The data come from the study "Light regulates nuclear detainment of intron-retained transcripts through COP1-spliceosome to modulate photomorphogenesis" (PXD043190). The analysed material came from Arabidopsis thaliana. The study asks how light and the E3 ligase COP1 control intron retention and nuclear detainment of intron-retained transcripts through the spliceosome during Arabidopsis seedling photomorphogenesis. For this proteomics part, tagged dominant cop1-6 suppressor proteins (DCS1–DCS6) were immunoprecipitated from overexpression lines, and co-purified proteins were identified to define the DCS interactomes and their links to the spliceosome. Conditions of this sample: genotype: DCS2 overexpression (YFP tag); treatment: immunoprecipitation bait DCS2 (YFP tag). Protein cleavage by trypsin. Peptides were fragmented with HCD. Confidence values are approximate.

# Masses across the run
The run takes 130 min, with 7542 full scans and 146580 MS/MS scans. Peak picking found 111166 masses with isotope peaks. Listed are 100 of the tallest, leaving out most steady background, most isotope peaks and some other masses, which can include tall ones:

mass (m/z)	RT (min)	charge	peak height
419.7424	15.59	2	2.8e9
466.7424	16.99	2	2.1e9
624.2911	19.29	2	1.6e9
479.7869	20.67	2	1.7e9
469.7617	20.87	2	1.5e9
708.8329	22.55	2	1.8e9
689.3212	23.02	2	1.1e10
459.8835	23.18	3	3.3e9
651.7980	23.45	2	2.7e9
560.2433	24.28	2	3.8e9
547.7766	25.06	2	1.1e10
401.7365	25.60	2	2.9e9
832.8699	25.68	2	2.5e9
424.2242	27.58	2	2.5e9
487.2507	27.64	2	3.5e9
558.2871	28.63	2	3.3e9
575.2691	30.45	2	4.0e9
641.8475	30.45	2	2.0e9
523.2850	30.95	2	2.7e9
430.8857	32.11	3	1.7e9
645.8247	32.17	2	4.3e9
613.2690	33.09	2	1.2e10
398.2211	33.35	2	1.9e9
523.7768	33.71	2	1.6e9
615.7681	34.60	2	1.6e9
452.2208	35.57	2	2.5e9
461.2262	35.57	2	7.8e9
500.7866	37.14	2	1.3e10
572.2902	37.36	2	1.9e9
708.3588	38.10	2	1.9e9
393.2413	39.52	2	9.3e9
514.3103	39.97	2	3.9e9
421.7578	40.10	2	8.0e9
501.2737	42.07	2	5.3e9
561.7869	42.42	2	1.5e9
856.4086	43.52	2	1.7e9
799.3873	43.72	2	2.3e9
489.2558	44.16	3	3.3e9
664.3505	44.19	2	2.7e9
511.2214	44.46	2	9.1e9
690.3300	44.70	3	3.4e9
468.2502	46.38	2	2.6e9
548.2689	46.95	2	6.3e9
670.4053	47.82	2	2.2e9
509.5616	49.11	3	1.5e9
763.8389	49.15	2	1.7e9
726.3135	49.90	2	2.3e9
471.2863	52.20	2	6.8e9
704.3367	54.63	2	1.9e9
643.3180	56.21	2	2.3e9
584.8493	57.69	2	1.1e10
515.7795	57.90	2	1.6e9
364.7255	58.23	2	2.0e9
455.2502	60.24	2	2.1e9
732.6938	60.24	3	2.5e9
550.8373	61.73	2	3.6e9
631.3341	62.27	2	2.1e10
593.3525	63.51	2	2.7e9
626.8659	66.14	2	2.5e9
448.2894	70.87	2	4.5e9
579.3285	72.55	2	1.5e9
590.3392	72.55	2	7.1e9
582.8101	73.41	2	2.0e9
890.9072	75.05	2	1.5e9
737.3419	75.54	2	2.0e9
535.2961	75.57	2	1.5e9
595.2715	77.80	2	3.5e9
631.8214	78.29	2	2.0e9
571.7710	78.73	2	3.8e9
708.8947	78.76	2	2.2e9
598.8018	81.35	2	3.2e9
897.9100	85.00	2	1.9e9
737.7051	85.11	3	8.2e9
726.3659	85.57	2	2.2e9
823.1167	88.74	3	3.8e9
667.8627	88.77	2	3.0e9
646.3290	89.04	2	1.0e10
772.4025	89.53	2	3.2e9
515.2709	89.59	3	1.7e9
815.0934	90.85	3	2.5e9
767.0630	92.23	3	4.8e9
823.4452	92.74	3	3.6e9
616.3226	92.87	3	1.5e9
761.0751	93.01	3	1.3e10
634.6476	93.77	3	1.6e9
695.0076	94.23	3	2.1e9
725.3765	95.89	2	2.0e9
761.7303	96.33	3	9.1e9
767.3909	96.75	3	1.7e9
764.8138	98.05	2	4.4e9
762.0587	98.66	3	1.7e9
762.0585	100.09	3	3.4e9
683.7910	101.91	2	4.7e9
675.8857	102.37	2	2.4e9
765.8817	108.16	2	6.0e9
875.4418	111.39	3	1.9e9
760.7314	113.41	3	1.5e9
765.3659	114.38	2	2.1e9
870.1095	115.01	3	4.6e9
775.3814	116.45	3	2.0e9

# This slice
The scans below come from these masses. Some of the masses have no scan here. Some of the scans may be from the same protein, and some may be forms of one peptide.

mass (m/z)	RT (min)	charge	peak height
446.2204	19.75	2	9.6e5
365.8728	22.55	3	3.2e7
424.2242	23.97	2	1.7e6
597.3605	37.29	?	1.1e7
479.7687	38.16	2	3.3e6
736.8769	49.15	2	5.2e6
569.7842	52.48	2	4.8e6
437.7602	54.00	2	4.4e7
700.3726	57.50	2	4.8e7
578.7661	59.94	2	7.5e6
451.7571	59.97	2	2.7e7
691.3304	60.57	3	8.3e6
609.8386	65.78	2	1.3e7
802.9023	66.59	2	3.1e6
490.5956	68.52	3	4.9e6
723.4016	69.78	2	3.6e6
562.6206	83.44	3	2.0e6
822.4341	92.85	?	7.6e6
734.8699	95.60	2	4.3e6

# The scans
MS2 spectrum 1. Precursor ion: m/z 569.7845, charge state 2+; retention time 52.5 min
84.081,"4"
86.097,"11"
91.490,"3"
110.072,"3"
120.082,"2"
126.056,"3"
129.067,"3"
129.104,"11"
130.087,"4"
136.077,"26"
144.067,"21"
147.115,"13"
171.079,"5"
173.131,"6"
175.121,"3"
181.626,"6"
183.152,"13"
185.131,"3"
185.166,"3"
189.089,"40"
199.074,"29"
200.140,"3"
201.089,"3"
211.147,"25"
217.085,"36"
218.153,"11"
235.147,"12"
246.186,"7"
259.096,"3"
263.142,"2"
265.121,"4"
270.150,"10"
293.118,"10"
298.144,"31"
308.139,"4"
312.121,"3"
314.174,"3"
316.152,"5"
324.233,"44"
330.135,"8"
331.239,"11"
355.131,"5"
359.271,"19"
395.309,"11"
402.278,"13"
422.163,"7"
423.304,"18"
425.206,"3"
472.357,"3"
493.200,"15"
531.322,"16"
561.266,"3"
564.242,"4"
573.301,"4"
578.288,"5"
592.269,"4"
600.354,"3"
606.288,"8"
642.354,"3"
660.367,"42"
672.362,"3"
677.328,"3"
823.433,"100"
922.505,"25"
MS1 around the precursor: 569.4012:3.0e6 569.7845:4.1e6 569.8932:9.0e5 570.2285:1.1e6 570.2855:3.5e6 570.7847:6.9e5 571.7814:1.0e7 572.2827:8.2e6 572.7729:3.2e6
Possible peptides:
1. DTVYEEALAK, probability 99%
Source protein: K(+) efflux antiporter 1, chloroplastic (KEA1, Q9ZTZ7)
Identified fragments: {"imm(K-NH3)": 84.081, "imm(L/I)": 86.097, "y1-H2O+": 129.104, "y1-NH3+": 130.087, "imm(Y)": 136.077, "y1+": 147.115, "AL internal": 185.131, "a2+": 189.089, "b2-H2O+": 199.074, "y2-H2O+": 200.140, "EA internal": 201.089, "b2+": 217.085, "y2+": 218.153, "VY-CO internal": 235.147, "EE internal": 259.096, "VY internal": 263.142, "YE-CO internal": 265.121, "YE internal": 293.118, "b3-H2O+": 298.144, "EAL internal": 314.174, "b3+": 316.152, "EEA internal": 330.135, "y3+": 331.239, "y4+": 402.278, "YEE internal": 422.163, "YEEA internal": 493.200, "y5+": 531.322, "y6-H2O+": 642.354, "y6+": 660.367, "y7+": 823.433, "y8+": 922.505}

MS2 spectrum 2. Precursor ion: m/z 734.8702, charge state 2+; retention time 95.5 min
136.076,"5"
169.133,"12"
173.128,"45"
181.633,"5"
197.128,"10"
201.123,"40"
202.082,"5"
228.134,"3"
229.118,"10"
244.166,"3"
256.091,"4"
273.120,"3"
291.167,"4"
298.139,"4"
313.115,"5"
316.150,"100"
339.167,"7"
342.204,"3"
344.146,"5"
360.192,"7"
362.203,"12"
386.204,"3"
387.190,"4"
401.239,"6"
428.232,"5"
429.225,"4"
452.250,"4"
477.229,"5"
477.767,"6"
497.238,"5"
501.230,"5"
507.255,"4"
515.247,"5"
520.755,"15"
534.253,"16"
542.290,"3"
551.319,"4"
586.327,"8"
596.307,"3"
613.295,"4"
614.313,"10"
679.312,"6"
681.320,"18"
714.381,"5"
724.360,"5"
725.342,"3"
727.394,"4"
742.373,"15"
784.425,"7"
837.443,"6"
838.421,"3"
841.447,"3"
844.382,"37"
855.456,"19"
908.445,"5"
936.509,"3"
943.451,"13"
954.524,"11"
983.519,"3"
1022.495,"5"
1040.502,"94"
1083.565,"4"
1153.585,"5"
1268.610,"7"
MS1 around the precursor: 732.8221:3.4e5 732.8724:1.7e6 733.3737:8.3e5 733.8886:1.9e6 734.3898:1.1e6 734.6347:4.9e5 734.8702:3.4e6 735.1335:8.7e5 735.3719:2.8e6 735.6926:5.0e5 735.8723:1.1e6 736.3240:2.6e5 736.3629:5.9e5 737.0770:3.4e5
Possible peptides:
1. SLDLPVYFGDAGSK, probability 99%
Source protein: K(+) efflux antiporter 1, chloroplastic (KEA1, Q9ZTZ7)
Identified fragments: {"imm(Y)": 136.076, "PV-CO internal": 169.133, "a2+": 173.128, "PV internal": 197.128, "b2+": 201.123, "LD internal": 229.118, "y3+": 291.167, "b3-H2O+": 298.139, "b3+": 316.150, "LDL internal": 342.204, "PVY internal": 360.192, "y4+": 362.203, "y5+": 477.229, "y10++": 520.755, "y6+": 534.253, "PVYFGD internal": 679.312, "y7+": 681.320, "y8+": 844.382, "y9+": 943.451, "y10-H2O+": 1022.495, "y10+": 1040.502, "y11+": 1153.585, "y12+": 1268.610}

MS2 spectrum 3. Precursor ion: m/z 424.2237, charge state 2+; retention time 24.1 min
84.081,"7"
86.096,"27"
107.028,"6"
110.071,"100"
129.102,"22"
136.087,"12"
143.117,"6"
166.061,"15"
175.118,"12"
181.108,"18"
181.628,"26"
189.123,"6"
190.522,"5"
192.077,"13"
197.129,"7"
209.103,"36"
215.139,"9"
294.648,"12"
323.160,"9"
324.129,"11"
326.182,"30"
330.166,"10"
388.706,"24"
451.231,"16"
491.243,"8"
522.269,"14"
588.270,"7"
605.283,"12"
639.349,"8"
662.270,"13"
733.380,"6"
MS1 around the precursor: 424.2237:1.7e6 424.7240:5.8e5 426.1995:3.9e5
Possible peptides:
1. AHDVVHGL, probability 95%
Source protein: K(+) efflux antiporter 1, chloroplastic (KEA1, Q9ZTZ7)
Identified fragments: {"imm(L/I)": 86.096, "imm(H)": 110.071, "a2+": 181.108, "y2+": 189.123, "b2+": 209.103, "b3+": 324.129, "y3+": 326.182, "b6++": 330.166, "y7++": 388.706, "HDVV internal": 451.231, "b5+": 522.269, "y6+": 639.349}

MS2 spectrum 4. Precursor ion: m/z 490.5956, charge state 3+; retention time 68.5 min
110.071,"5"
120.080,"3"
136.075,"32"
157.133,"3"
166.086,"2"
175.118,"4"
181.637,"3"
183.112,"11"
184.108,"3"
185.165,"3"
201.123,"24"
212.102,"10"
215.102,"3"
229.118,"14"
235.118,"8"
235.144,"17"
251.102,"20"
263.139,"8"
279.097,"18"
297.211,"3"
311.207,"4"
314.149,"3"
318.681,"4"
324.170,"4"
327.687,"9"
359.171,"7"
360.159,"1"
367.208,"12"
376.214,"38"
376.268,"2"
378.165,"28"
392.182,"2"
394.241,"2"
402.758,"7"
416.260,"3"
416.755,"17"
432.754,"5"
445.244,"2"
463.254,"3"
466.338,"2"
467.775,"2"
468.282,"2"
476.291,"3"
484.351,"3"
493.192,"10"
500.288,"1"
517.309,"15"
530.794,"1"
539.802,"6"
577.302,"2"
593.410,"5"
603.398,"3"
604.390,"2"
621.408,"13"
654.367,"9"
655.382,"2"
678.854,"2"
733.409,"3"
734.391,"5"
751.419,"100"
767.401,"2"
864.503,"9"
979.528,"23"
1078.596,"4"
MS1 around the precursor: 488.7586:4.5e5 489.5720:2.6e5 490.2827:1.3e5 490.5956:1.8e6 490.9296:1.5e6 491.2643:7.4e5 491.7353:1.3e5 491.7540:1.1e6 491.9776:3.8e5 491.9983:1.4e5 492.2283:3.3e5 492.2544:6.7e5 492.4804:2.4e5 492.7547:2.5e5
Possible peptides:
1. LDYVDIPHTQIR, probability 99%
Source protein: Dihydrolipoyllysine-residue acetyltransferase component 2 of pyruvate dehydrogenase complex, mitochondrial (At3g13930, Q8RWN9)
Identified fragments: {"imm(H)": 110.071, "imm(Y)": 136.075, "y1+": 175.118, "a2+": 201.123, "VD internal": 215.102, "b2+": 229.118, "PH internal": 235.118, "YV-CO internal": 235.144, "DY-CO internal": 251.102, "YV internal": 263.139, "DY internal": 279.097, "y5-H2O++": 318.681, "y5++": 327.687, "y6-H2O++": 367.208, "y6++": 376.214, "DYV internal": 378.165, "b3+": 392.182, "y3+": 416.260, "y7++": 432.754, "DYVD internal": 493.192, "y4+": 517.309, "y9-H2O++": 530.794, "y9++": 539.802, "y5+": 654.367, "y6-H2O+": 733.409, "y6-NH3+": 734.391, "y6+": 751.419, "y7+": 864.503, "y8+": 979.528, "y9+": 1078.596}

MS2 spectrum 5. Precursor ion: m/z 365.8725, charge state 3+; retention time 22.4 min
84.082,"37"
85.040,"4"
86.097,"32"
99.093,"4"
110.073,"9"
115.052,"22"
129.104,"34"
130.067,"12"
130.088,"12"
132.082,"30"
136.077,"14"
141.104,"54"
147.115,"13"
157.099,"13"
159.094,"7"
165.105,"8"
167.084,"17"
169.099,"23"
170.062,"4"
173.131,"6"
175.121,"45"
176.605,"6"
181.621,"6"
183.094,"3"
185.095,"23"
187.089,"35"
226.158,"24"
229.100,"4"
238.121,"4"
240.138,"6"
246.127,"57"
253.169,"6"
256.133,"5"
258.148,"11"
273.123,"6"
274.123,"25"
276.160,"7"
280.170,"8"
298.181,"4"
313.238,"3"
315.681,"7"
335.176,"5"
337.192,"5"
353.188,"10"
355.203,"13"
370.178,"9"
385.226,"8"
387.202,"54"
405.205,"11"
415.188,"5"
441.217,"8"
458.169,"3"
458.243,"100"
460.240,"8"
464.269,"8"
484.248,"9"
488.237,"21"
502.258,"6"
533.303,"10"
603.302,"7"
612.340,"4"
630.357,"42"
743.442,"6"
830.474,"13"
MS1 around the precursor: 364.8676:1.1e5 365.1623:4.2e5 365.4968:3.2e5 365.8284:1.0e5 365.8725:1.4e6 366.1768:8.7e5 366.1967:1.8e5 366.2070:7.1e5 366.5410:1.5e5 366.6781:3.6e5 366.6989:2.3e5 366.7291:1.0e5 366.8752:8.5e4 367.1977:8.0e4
Possible peptides:
1. PAPSLPKEEK, probability 99%
Source protein: Dihydrolipoyllysine-residue acetyltransferase component 2 of pyruvate dehydrogenase complex, mitochondrial (At3g13930, Q8RWN9)
Identified fragments: {"imm(K-NH3)": 84.082, "imm(L/I)": 86.097, "y1-H2O+": 129.104, "y1-NH3+": 130.088, "a2+": 141.104, "y1+": 147.115, "b2+": 169.099, "APS-H2O internal": 238.121, "APS internal": 256.133, "y2-H2O+": 258.148, "y2+": 276.160, "PSL-H2O internal": 280.170, "PSL internal": 298.181, "y5++": 315.681, "b4-H2O+": 335.176, "PKE-H2O internal": 337.192, "b4+": 353.188, "PKE internal": 355.203, "y3+": 405.205, "y8++": 464.269, "PKEE internal": 484.248, "y4+": 533.303, "y5-H2O+": 612.340, "y5+": 630.357, "y6+": 743.442, "y7+": 830.474}

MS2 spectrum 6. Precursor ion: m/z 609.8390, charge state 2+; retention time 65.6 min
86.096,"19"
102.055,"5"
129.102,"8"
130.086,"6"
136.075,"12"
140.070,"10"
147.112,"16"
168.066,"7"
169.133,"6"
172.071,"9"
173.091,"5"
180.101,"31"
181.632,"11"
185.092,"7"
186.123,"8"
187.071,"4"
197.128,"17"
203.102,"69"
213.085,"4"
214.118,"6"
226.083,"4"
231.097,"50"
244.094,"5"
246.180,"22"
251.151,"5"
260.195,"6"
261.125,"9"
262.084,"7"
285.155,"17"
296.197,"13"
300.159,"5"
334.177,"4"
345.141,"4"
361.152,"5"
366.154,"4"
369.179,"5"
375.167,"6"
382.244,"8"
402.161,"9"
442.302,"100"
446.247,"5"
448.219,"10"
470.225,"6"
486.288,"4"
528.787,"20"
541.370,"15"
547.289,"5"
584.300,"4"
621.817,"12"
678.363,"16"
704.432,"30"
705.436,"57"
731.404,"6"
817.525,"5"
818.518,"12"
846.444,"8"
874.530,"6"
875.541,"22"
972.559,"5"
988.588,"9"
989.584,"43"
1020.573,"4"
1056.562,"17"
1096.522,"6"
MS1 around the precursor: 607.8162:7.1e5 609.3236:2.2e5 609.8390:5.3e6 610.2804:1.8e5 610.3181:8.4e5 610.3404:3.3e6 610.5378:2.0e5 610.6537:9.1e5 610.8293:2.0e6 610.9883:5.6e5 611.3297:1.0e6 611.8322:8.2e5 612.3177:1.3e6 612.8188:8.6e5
Possible peptides:
1. TENGLYVPVVK, probability 99%
Source protein: Dihydrolipoyllysine-residue acetyltransferase component 2 of pyruvate dehydrogenase complex, mitochondrial (At3g13930, Q8RWN9) (or a close relative)
Identified fragments: {"imm(L/I)": 86.096, "imm(E)": 102.055, "y1-H2O+": 129.102, "y1-NH3+": 130.086, "imm(Y)": 136.075, "y1+": 147.112, "VP-CO internal": 169.133, "NG internal": 172.071, "VP internal": 197.128, "a2+": 203.102, "b2-H2O+": 213.085, "EN-H2O internal": 226.083, "b2+": 231.097, "EN internal": 244.094, "y2+": 246.180, "NGL internal": 285.155, "VPV internal": 296.197, "GLY internal": 334.177, "b3+": 345.141, "b4+": 402.161, "y4+": 442.302, "NGLY internal": 448.219, "y5+": 541.370, "y6+": 704.432, "y7+": 817.525, "y8+": 874.530, "y9+": 988.588}

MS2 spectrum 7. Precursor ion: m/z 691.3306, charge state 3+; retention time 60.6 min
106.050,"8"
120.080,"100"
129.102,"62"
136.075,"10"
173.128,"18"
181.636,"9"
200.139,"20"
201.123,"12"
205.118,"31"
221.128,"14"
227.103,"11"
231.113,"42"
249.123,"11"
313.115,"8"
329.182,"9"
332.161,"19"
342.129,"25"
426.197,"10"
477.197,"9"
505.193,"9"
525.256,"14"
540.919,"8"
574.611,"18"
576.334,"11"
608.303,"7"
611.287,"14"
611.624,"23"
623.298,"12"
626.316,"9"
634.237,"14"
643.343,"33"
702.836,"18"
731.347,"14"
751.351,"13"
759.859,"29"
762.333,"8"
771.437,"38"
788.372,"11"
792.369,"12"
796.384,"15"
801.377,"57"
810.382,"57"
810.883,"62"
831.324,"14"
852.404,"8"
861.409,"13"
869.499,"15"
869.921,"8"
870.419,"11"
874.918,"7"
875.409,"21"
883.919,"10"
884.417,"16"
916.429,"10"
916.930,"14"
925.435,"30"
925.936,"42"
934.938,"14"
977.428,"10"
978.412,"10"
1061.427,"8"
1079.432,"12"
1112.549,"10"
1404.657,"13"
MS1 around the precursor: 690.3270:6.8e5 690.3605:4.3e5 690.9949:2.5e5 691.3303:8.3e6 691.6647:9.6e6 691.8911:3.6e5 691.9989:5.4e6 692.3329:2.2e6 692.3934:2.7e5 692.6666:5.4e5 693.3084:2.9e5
Possible peptides:
1. AKENSLKPEDYEGGTFTVS, probability 99%
Source protein: Dihydrolipoyllysine-residue acetyltransferase component 2 of pyruvate dehydrogenase complex, mitochondrial (At3g13930, Q8RWN9) (or a close relative)
Identified fragments: {"y1+": 106.050, "imm(F)": 120.080, "imm(Y)": 136.075, "SL-CO internal": 173.128, "b2+": 200.139, "SL internal": 201.123, "y2+": 205.118, "TF-CO internal": 221.128, "PE internal": 227.103, "TF-H2O internal": 231.113, "TF internal": 249.123, "b3+": 329.182, "PED internal": 342.129, "b4-NH3+": 426.197, "PEDY internal": 505.193, "b6-NH3+": 626.316, "PEDYE internal": 634.237, "b6+": 643.343, "b12++": 702.836, "b13++": 731.347, "b14-NH3++": 751.351, "b14++": 759.859, "b7+": 771.437, "b15-H2O++": 801.377, "b15++": 810.382, "b15++ iso1": 810.883, "b16-H2O++": 874.918, "b16-NH3++": 875.409, "b16++": 883.919, "b16++ iso1": 884.417, "b17-H2O++": 925.435, "b17-NH3++": 925.936, "b10+": 1112.549, "b12+": 1404.657}

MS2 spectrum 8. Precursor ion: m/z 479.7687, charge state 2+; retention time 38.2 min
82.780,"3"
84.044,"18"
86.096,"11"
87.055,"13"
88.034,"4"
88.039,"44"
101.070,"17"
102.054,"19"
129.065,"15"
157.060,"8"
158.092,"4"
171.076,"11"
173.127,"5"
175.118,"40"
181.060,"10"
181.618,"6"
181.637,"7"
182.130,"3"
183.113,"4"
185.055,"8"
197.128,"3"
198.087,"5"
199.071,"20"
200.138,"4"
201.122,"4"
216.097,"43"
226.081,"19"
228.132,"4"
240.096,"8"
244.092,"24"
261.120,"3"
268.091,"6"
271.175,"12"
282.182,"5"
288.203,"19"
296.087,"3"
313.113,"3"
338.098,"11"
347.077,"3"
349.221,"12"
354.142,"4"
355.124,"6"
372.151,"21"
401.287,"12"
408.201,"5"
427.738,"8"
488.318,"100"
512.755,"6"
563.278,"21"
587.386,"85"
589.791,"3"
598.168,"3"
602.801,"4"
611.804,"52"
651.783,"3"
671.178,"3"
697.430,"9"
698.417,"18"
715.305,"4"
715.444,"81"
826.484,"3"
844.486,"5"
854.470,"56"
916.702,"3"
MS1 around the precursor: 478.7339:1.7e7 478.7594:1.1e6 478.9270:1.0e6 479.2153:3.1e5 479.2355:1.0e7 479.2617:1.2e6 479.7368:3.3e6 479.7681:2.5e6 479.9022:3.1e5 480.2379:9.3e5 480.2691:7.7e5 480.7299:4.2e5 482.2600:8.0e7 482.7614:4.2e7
Possible peptides:
1. NELNSLIR, probability 95%
Source protein: Zinc finger CCCH domain-containing protein 15 (C3H15, Q9C9F5)
Identified fragments: {"imm(E-H2O)": 84.044, "imm(L/I)": 86.096, "a1+": 87.055, "imm(E)": 102.054, "y1-NH3+": 158.092, "SL-CO internal": 173.127, "y1+": 175.118, "SL-H2O internal": 183.113, "LN-CO internal": 200.138, "SL internal": 201.122, "a2+": 216.097, "b2-H2O+": 226.081, "LN internal": 228.132, "b2+": 244.092, "y2-NH3+": 271.175, "y2+": 288.203, "y6-H2O++": 349.221, "y3+": 401.287, "y4+": 488.318, "y6-H2O+": 697.430, "y6-NH3+": 698.417, "y6+": 715.444, "y7-H2O+": 826.484, "y7+": 844.486}

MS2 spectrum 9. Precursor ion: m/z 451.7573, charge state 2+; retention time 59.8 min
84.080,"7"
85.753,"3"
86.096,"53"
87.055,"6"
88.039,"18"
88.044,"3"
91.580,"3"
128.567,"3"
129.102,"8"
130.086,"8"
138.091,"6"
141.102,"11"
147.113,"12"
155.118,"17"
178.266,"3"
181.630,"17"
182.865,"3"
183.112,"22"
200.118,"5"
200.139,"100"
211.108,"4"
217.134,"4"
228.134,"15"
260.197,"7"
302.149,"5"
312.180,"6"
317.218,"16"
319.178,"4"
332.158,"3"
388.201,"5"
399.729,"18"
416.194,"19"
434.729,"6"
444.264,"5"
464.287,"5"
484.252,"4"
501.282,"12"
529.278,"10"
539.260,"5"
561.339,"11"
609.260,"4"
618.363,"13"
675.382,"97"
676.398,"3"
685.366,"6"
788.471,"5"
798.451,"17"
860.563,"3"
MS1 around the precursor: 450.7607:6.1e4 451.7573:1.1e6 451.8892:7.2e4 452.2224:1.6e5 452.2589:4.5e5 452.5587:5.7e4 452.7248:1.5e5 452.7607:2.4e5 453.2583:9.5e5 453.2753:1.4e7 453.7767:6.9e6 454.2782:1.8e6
Possible peptides:
1. NLGGPFGIK, probability 99%
Source protein: Dihydrolipoyllysine-residue acetyltransferase component 2 of pyruvate dehydrogenase complex, mitochondrial (At3g13930, Q8RWN9) (or a close relative)
Identified fragments: {"imm(K-NH3)": 84.080, "imm(L/I)": 86.096, "a1+": 87.055, "y1-H2O+": 129.102, "y1-NH3+": 130.086, "y1+": 147.113, "a2+": 200.139, "b2-NH3+": 211.108, "b2+": 228.134, "y2+": 260.197, "GPF internal": 302.149, "y3+": 317.218, "y4+": 464.287, "y5+": 561.339, "y6+": 618.363, "y7+": 675.382, "y8+": 788.471}

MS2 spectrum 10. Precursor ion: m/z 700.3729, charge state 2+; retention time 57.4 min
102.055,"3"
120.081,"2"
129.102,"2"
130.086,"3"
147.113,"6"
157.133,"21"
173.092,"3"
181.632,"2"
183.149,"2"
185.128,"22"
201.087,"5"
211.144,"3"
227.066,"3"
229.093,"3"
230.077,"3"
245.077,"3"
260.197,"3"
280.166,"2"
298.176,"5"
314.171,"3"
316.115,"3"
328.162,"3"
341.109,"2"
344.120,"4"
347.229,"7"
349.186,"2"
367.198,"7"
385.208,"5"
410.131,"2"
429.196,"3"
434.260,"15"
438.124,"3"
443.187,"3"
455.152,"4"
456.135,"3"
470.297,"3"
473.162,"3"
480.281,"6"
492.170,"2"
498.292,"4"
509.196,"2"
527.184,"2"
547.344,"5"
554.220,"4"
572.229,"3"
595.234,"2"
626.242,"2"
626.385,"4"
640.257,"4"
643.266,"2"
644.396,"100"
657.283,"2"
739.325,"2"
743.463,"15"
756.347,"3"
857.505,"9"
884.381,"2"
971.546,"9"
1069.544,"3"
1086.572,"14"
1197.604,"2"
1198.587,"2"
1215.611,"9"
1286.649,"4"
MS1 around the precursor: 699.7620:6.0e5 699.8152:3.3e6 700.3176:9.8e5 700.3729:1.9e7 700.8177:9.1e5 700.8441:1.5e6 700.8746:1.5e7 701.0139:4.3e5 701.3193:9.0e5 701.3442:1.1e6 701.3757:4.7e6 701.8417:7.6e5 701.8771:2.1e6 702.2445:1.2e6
Possible peptides:
1. LAEDNNVPLSSIK, probability 99%
Source protein: Dihydrolipoyllysine-residue acetyltransferase component 2 of pyruvate dehydrogenase complex, mitochondrial (At3g13930, Q8RWN9)
Identified fragments: {"imm(E)": 102.055, "y1-H2O+": 129.102, "y1-NH3+": 130.086, "y1+": 147.113, "a2+": 157.133, "AE-CO internal": 173.092, "PL-CO internal": 183.149, "b2+": 185.128, "AE internal": 201.087, "PL internal": 211.144, "ED-H2O internal": 227.066, "NN internal": 229.093, "DN internal": 230.077, "ED internal": 245.077, "y2+": 260.197, "PLS-H2O internal": 280.166, "PLS internal": 298.176, "b3+": 314.171, "AED internal": 316.115, "NNV internal": 328.162, "DNN internal": 344.120, "y3+": 347.229, "PLSS internal": 385.208, "b4+": 429.196, "y4+": 434.260, "DNNV internal": 443.187, "EDNN internal": 473.162, "PLSSI internal": 498.292, "y5+": 547.344, "y6-H2O+": 626.385, "b6-NH3+": 640.257, "y6+": 644.396, "b6+": 657.283, "b7-NH3+": 739.325, "y7+": 743.463, "b7+": 756.347, "y8+": 857.505, "y9+": 971.546, "y10-NH3+": 1069.544, "y10+": 1086.572, "y11-H2O+": 1197.604, "y11-NH3+": 1198.587, "y11+": 1215.611, "y12+": 1286.649}

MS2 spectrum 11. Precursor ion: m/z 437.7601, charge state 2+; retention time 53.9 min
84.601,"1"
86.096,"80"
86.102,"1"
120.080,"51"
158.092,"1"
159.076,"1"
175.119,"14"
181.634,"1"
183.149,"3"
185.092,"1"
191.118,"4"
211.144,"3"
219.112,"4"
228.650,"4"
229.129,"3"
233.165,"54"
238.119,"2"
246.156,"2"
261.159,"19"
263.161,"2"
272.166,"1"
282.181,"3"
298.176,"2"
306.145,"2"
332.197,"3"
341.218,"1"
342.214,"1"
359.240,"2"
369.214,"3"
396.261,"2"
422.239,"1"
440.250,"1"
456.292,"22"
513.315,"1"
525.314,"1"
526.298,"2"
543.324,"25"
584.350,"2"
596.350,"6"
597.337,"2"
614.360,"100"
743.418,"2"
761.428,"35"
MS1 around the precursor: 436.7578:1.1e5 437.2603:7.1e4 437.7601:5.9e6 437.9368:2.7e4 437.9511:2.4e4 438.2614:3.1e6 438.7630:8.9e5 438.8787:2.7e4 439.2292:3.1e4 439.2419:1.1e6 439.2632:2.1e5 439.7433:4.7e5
Possible peptides:
1. IFASPLAR, probability 99%
Source protein: Dihydrolipoyllysine-residue acetyltransferase component 2 of pyruvate dehydrogenase complex, mitochondrial (At3g13930, Q8RWN9)
Identified fragments: {"imm(L/I)": 86.096, "imm(F)": 120.080, "y1-NH3+": 158.092, "AS internal": 159.076, "y1+": 175.119, "PL-CO internal": 183.149, "SP internal": 185.092, "FA-CO internal": 191.118, "PL internal": 211.144, "FA internal": 219.112, "y4++": 228.650, "y2-NH3+": 229.129, "a2+": 233.165, "y2+": 246.156, "b2+": 261.159, "y5-H2O++": 263.161, "y5++": 272.166, "PLA internal": 282.181, "SPL internal": 298.176, "FAS internal": 306.145, "b3+": 332.197, "y3-NH3+": 342.214, "y3+": 359.240, "ASPL internal": 369.214, "y4+": 456.292, "y5-H2O+": 525.314, "y5-NH3+": 526.298, "y5+": 543.324, "y6-H2O+": 596.350, "y6-NH3+": 597.337, "y6+": 614.360, "y7-H2O+": 743.418, "y7+": 761.428}

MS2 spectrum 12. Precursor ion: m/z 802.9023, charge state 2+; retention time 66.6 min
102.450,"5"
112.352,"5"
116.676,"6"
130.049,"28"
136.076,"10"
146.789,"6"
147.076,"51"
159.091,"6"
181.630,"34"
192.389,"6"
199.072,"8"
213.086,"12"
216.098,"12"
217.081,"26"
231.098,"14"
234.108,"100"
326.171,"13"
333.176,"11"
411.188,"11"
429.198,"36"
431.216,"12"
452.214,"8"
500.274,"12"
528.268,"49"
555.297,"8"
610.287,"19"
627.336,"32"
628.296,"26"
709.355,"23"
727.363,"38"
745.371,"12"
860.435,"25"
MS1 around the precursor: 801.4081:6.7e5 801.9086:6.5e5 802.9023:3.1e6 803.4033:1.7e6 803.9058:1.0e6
Possible peptides:
1. ETISGGTVPTTEVVSQ, probability 90%
Source protein: Pentatricopeptide repeat-containing protein MRL1, chloroplastic (MRL1, Q0WLC6)
Identified fragments: {"y1-NH3+": 130.049, "y1+": 147.076, "b2-H2O+": 213.086, "y2-H2O+": 216.098, "y2-NH3+": 217.081, "b2+": 231.098, "y2+": 234.108, "b3-H2O+": 326.171, "y3+": 333.176, "PTTE internal": 429.198, "b4+": 431.216, "PTTEV internal": 528.268, "PTTEVV internal": 627.336, "b7-H2O+": 628.296, "b8-H2O+": 727.363, "b8+": 745.371, "y8+": 860.435}

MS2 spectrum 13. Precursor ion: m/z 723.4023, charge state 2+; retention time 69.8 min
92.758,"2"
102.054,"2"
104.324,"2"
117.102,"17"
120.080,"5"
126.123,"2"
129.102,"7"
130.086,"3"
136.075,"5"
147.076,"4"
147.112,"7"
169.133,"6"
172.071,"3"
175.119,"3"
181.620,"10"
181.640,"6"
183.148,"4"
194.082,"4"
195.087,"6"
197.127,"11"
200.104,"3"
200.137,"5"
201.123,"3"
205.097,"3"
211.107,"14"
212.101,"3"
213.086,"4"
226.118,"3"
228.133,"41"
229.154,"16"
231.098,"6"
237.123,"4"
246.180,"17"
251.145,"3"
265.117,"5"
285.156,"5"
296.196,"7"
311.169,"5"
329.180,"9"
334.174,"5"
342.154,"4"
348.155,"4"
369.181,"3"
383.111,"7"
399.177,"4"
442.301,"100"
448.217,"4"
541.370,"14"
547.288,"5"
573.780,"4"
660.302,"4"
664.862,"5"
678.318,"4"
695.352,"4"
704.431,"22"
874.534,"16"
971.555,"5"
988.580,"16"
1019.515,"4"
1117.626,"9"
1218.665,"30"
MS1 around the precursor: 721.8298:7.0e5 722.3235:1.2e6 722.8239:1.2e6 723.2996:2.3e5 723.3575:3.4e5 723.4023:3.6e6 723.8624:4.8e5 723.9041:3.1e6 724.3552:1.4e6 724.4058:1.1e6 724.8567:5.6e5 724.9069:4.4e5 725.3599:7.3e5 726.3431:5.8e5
Relative to scan 6, the neutral mass is about 227.13 Da heavier. Shared peaks include that scan's y1+, y2+, y4+, y5+, y6+, y8+ and y9+.
Possible peptides:
1. VQTENGLYVPVVK, probability 99%
Source protein: Dihydrolipoyllysine-residue acetyltransferase component 2 of pyruvate dehydrogenase complex, mitochondrial (At3g13930, Q8RWN9) (or a close relative)
Identified fragments: {"imm(E)": 102.054, "y1-H2O+": 129.102, "y1-NH3+": 130.086, "imm(Y)": 136.075, "y1+": 147.112, "VP-CO internal": 169.133, "NG internal": 172.071, "VP internal": 197.127, "a2+": 200.137, "b2-NH3+": 211.107, "TE-H2O internal": 213.086, "b2+": 228.133, "y2-NH3+": 229.154, "TE internal": 231.098, "y2+": 246.180, "NGL internal": 285.156, "VPV internal": 296.196, "b3-H2O+": 311.169, "b3+": 329.180, "GLY internal": 334.174, "y4+": 442.301, "NGLY internal": 448.217, "y5+": 541.370, "y12-H2O++": 664.862, "y6+": 704.431, "y8+": 874.534, "y9-NH3+": 971.555, "y9+": 988.580, "y10+": 1117.626, "y11+": 1218.665}

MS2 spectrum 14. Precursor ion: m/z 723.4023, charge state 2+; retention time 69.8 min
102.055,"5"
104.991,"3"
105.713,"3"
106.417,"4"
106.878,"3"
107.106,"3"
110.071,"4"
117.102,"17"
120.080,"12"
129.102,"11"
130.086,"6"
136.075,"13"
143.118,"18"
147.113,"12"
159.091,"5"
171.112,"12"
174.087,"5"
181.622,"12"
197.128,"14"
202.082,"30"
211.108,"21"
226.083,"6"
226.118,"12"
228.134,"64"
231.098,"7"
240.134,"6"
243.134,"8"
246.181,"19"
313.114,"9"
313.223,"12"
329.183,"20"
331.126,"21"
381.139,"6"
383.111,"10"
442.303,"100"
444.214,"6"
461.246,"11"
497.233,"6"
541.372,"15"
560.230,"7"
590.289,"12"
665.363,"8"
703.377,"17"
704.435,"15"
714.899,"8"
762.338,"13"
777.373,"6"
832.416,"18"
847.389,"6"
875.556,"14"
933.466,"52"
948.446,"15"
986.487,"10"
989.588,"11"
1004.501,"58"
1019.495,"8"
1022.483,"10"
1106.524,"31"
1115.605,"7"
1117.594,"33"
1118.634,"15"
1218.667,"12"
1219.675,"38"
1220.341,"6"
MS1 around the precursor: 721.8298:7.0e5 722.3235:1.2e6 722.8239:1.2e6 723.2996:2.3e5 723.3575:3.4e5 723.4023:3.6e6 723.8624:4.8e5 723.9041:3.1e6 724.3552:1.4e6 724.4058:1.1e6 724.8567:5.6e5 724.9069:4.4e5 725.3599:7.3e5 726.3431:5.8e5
The same precursor as scan 13 and at about the same time. The peaks in common include that scan's b2+, b3+, y1+, y2+, y4+, y5+, y6+ and y11+.
Possible peptides:
1. VQTENGLYVPVVK, probability 99%
Source protein: Dihydrolipoyllysine-residue acetyltransferase component 2 of pyruvate dehydrogenase complex, mitochondrial (At3g13930, Q8RWN9) (or a close relative)
Identified fragments: {"imm(E)": 102.055, "y1-H2O+": 129.102, "y1-NH3+": 130.086, "imm(Y)": 136.075, "y1+": 147.113, "b2-NH3+": 211.108, "b2+": 228.134, "y2+": 246.181, "b3+": 329.183, "y4+": 442.303, "y5+": 541.372, "y12-NH3++": 665.363, "y6+": 704.435, "b9-H2O+": 986.487, "b9+": 1004.501, "y11+": 1218.667}

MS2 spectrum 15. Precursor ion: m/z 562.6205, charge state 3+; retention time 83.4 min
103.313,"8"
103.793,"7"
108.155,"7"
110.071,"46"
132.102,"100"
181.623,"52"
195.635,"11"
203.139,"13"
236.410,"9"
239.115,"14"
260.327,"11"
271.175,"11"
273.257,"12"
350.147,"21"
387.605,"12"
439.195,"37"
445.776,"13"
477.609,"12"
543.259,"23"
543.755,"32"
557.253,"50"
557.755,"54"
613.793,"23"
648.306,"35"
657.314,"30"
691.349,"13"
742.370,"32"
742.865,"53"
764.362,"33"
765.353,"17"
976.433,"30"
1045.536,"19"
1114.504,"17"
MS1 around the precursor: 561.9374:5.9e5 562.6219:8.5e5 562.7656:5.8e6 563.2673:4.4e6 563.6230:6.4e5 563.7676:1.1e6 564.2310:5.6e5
Possible peptides:
1. AETHPIDPDHISIGAL, probability 99%
Source protein: Pentatricopeptide repeat-containing protein MRL1, chloroplastic (MRL1, Q0WLC6)
Identified fragments: {"imm(H)": 110.071, "y1+": 132.102, "y2+": 203.139, "TH internal": 239.115, "PDH internal": 350.147, "b4+": 439.195, "b10++": 557.253, "b10++ iso1": 557.755, "b11++": 613.793, "b12-H2O++": 648.306, "b12++": 657.314, "b14++": 742.370, "b14++ iso1": 742.865, "b7+": 764.362, "b9+": 976.433}

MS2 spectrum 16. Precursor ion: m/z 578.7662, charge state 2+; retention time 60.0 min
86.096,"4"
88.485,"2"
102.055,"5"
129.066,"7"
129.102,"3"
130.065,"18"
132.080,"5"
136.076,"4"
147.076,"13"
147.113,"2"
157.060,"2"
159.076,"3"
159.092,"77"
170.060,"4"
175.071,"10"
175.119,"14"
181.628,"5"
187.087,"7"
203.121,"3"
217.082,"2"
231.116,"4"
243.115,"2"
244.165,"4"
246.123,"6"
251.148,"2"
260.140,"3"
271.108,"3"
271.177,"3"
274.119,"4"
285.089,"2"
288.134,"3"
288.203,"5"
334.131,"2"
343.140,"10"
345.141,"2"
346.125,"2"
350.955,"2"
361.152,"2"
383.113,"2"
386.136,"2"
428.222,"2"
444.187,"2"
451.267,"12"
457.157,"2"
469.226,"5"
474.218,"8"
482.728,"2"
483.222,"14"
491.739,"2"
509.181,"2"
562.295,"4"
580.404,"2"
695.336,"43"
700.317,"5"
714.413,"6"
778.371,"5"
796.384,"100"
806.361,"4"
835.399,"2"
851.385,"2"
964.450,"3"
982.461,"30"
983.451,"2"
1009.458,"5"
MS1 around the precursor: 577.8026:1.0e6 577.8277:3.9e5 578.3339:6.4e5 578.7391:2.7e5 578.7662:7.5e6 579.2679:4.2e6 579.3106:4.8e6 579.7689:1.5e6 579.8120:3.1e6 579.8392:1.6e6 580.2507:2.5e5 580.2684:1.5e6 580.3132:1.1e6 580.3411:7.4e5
Possible peptides:
1. SSWTDEYIR, probability 99%
Source protein: Dihydrolipoyllysine-residue acetyltransferase component 2 of pyruvate dehydrogenase complex, mitochondrial (At3g13930, Q8RWN9)
Identified fragments: {"imm(L/I)": 86.096, "imm(E)": 102.055, "imm(Y)": 136.076, "a2+": 147.076, "b2-H2O+": 157.060, "imm(W)": 159.092, "b2+": 175.071, "y1+": 175.119, "TD internal": 217.082, "SW-CO internal": 246.123, "WT-CO internal": 260.140, "y2-NH3+": 271.177, "SW internal": 274.119, "WT internal": 288.134, "y2+": 288.203, "b3-H2O+": 343.140, "TDE internal": 346.125, "b3+": 361.152, "b4-H2O+": 444.187, "y3+": 451.267, "y7-H2O++": 482.728, "y7-NH3++": 483.222, "y7++": 491.739, "y4-H2O+": 562.295, "y5+": 695.336, "y6-H2O+": 778.371, "y6+": 796.384, "y7-H2O+": 964.450, "y7+": 982.461}

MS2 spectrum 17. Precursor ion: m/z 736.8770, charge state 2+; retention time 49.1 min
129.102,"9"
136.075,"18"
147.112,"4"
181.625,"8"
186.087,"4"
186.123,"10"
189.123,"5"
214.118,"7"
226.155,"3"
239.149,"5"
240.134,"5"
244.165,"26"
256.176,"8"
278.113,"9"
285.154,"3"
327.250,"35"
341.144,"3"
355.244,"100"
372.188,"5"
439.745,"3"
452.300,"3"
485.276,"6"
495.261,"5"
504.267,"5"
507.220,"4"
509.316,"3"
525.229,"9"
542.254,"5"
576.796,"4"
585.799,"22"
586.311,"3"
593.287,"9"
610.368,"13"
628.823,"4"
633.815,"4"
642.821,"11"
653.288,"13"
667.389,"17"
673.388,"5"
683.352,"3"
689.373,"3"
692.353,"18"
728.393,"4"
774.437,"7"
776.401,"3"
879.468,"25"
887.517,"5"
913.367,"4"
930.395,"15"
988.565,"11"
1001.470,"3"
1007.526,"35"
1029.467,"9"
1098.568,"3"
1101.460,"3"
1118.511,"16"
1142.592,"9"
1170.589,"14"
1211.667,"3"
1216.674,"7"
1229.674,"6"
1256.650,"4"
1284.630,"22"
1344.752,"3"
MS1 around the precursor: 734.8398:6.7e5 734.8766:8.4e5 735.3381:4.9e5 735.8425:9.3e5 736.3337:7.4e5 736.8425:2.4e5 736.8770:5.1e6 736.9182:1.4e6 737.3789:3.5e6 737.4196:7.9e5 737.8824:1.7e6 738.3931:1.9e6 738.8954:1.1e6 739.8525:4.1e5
Possible peptides:
1. RVVPGTGPDQYNVA, probability 99%
Source protein: Dihydrolipoyllysine-residue acetyltransferase component 2 of pyruvate dehydrogenase complex, mitochondrial (At3g13930, Q8RWN9)
Identified fragments: {"imm(Y)": 136.075, "NV-CO internal": 186.123, "y2+": 189.123, "NV internal": 214.118, "b2-NH3+": 239.149, "b2+": 256.176, "YN internal": 278.113, "y3-H2O+": 285.154, "a3+": 327.250, "PDQ internal": 341.144, "b3+": 355.244, "b4+": 452.300, "b10-H2O++": 495.261, "b10++": 504.267, "b5+": 509.316, "PGTGPD internal": 525.229, "b11-H2O++": 576.796, "b11++": 585.799, "b6+": 610.368, "b12-H2O++": 633.815, "b12++": 642.821, "b7+": 667.389, "b13-H2O++": 683.352, "b13++": 692.353, "b9+": 879.468, "b10+": 1007.526, "y11+": 1118.511, "a11+": 1142.592, "b11+": 1170.589, "b12+": 1284.630}

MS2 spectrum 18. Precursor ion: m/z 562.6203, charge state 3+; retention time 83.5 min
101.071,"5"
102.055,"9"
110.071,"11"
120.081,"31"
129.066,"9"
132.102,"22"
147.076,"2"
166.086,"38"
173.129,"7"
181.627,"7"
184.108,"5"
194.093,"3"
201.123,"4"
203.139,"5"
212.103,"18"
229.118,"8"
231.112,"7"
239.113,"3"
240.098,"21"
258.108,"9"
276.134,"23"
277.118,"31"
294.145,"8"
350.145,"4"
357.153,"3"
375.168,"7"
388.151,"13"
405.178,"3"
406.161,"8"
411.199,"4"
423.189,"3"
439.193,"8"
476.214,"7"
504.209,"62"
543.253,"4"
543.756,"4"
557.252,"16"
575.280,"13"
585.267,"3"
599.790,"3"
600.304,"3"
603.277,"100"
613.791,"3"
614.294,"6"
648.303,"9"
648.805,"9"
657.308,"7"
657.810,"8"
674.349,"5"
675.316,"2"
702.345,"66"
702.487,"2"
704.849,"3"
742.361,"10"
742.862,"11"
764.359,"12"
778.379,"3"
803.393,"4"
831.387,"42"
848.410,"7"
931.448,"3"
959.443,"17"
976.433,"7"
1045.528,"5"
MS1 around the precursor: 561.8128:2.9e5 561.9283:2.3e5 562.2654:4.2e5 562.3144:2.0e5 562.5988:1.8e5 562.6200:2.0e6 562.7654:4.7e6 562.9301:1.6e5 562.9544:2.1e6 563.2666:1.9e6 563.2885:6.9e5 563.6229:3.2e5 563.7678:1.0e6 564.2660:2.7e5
The same precursor as scan 15 and at about the same time. The peaks in common include scan 15's b7+, b9+, b10++, b11++, b12++, b14++, y1+ and y2+.
Possible peptides:
1. AETHPIDPDHISIGAL, probability 90%
Source protein: Pentatricopeptide repeat-containing protein MRL1, chloroplastic (MRL1, Q0WLC6)
Identified fragments: {"imm(E)": 102.055, "imm(H)": 110.071, "y1+": 132.102, "y2+": 203.139, "a4+": 411.199, "b4+": 439.193, "b10++": 557.252, "b11++": 613.791, "b12-H2O++": 648.303, "b12-H2O++ iso1": 648.805, "b12++": 657.308, "b12++ iso1": 657.810, "b13-H2O++": 704.849, "b14++": 742.361, "b14++ iso1": 742.862, "b7+": 764.359, "b9+": 976.433}

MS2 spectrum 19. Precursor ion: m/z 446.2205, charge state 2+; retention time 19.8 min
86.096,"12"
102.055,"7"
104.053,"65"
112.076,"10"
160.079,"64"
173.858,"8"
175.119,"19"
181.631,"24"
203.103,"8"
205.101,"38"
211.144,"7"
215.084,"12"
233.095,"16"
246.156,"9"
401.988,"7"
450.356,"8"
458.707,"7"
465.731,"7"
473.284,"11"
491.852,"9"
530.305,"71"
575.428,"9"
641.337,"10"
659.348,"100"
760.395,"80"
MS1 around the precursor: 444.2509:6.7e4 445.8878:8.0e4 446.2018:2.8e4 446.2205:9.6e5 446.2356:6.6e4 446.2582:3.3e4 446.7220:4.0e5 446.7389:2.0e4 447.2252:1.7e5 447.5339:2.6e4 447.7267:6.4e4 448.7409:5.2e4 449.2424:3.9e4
Possible peptides:
1. MTEGNIAR, probability 99%
Source protein: Dihydrolipoyllysine-residue acetyltransferase component 2 of pyruvate dehydrogenase complex, mitochondrial (At3g13930, Q8RWN9) (or a close relative)
Identified fragments: {"imm(L/I)": 86.096, "imm(E)": 102.055, "imm(M)": 104.053, "y1+": 175.119, "a2+": 205.101, "b2-H2O+": 215.084, "b2+": 233.095, "y2+": 246.156, "y4+": 473.284, "y5+": 530.305, "y6-H2O+": 641.337, "y6+": 659.348, "y7+": 760.395}

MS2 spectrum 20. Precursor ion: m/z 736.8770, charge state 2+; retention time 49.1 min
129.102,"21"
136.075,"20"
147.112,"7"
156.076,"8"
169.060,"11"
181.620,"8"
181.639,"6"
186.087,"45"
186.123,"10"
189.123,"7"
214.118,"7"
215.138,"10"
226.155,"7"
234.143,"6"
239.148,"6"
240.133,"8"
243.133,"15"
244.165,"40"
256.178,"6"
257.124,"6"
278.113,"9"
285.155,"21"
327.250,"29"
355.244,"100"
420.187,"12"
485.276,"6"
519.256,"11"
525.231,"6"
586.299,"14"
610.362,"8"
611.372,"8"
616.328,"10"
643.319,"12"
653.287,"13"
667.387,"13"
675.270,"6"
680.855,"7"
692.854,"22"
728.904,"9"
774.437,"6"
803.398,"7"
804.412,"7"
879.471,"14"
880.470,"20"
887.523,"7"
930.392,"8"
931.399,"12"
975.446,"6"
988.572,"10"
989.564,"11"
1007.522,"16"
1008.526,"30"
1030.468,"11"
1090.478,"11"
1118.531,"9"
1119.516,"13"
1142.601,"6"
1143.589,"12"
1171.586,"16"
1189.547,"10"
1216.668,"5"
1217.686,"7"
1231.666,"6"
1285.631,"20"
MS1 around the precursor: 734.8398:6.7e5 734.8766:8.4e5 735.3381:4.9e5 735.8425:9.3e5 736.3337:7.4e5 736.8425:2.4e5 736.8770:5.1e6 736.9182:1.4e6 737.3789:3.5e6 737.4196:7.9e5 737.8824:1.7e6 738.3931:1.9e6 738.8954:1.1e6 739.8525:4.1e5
The same precursor as scan 17 and at about the same time. Recurring here: scan 17's b2+, b3+, b6+, b7+, b9+, b10+, y2+ and y11+.
Possible peptides:
1. RVVPGTGPDQYNVA, probability 99%
Source protein: Dihydrolipoyllysine-residue acetyltransferase component 2 of pyruvate dehydrogenase complex, mitochondrial (At3g13930, Q8RWN9)
Identified fragments: {"imm(Y)": 136.075, "y2+": 189.123, "b2-NH3+": 239.148, "b2+": 256.178, "y3-H2O+": 285.155, "a3+": 327.250, "b3+": 355.244, "PGTGPD internal": 525.231, "b6+": 610.362, "b7+": 667.387, "b9+": 879.471, "b10+": 1007.522, "y11+": 1118.531}

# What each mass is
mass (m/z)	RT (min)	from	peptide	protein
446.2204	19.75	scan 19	MTEGNIAR	At3g13930 (or a close relative)
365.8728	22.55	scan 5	PAPSLPKEEK	At3g13930
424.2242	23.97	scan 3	AHDVVHGL	KEA1
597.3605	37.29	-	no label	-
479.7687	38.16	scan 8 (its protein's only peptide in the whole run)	NELNSLIR	C3H15 (rests on one peptide)
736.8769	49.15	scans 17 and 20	RVVPGTGPDQYNVA	At3g13930
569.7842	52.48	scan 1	DTVYEEALAK	KEA1
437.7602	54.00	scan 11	IFASPLAR	At3g13930
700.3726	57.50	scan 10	LAEDNNVPLSSIK	At3g13930
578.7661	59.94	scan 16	SSWTDEYIR	At3g13930
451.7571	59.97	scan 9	NLGGPFGIK	At3g13930 (or a close relative)
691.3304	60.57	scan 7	AKENSLKPEDYEGGTFTVS	At3g13930 (or a close relative)
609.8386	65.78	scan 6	TENGLYVPVVK	At3g13930 (or a close relative)
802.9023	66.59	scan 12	ETISGGTVPTTEVVSQ	MRL1
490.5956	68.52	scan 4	LDYVDIPHTQIR	At3g13930
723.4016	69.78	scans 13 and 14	VQTENGLYVPVVK	At3g13930 (or a close relative)
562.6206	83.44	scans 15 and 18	AETHPIDPDHISIGAL	MRL1
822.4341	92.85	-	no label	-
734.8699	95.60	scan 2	SLDLPVYFGDAGSK	KEA1

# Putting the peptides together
- Scans 1, 2 and 3: 3 peptides of K(+) efflux antiporter 1, chloroplastic (KEA1, Q9ZTZ7). These scans cover residues 199-208, 1036-1049 and 1093-1100 of its 1193 residues.
- Scans 4, 5, 6, 7, 9, 10, 11, 13, 14, 16, 17, 19 and 20: 11 peptides of Dihydrolipoyllysine-residue acetyltransferase component 2 of pyruvate dehydrogenase complex, mitochondrial (At3g13930, Q8RWN9). These scans cover residues 123-130, 214-223, 247-254, 256-268, 307-318, 387-395, 406-418, 439-466 and 488-501 of its 539 residues. 5 of the peptides could also come from a close relative.
- Scans 12, 15 and 18: 2 peptides of Pentatricopeptide repeat-containing protein MRL1, chloroplastic (MRL1, Q0WLC6). These scans cover residues 600-615 and 867-882 of its 1089 residues.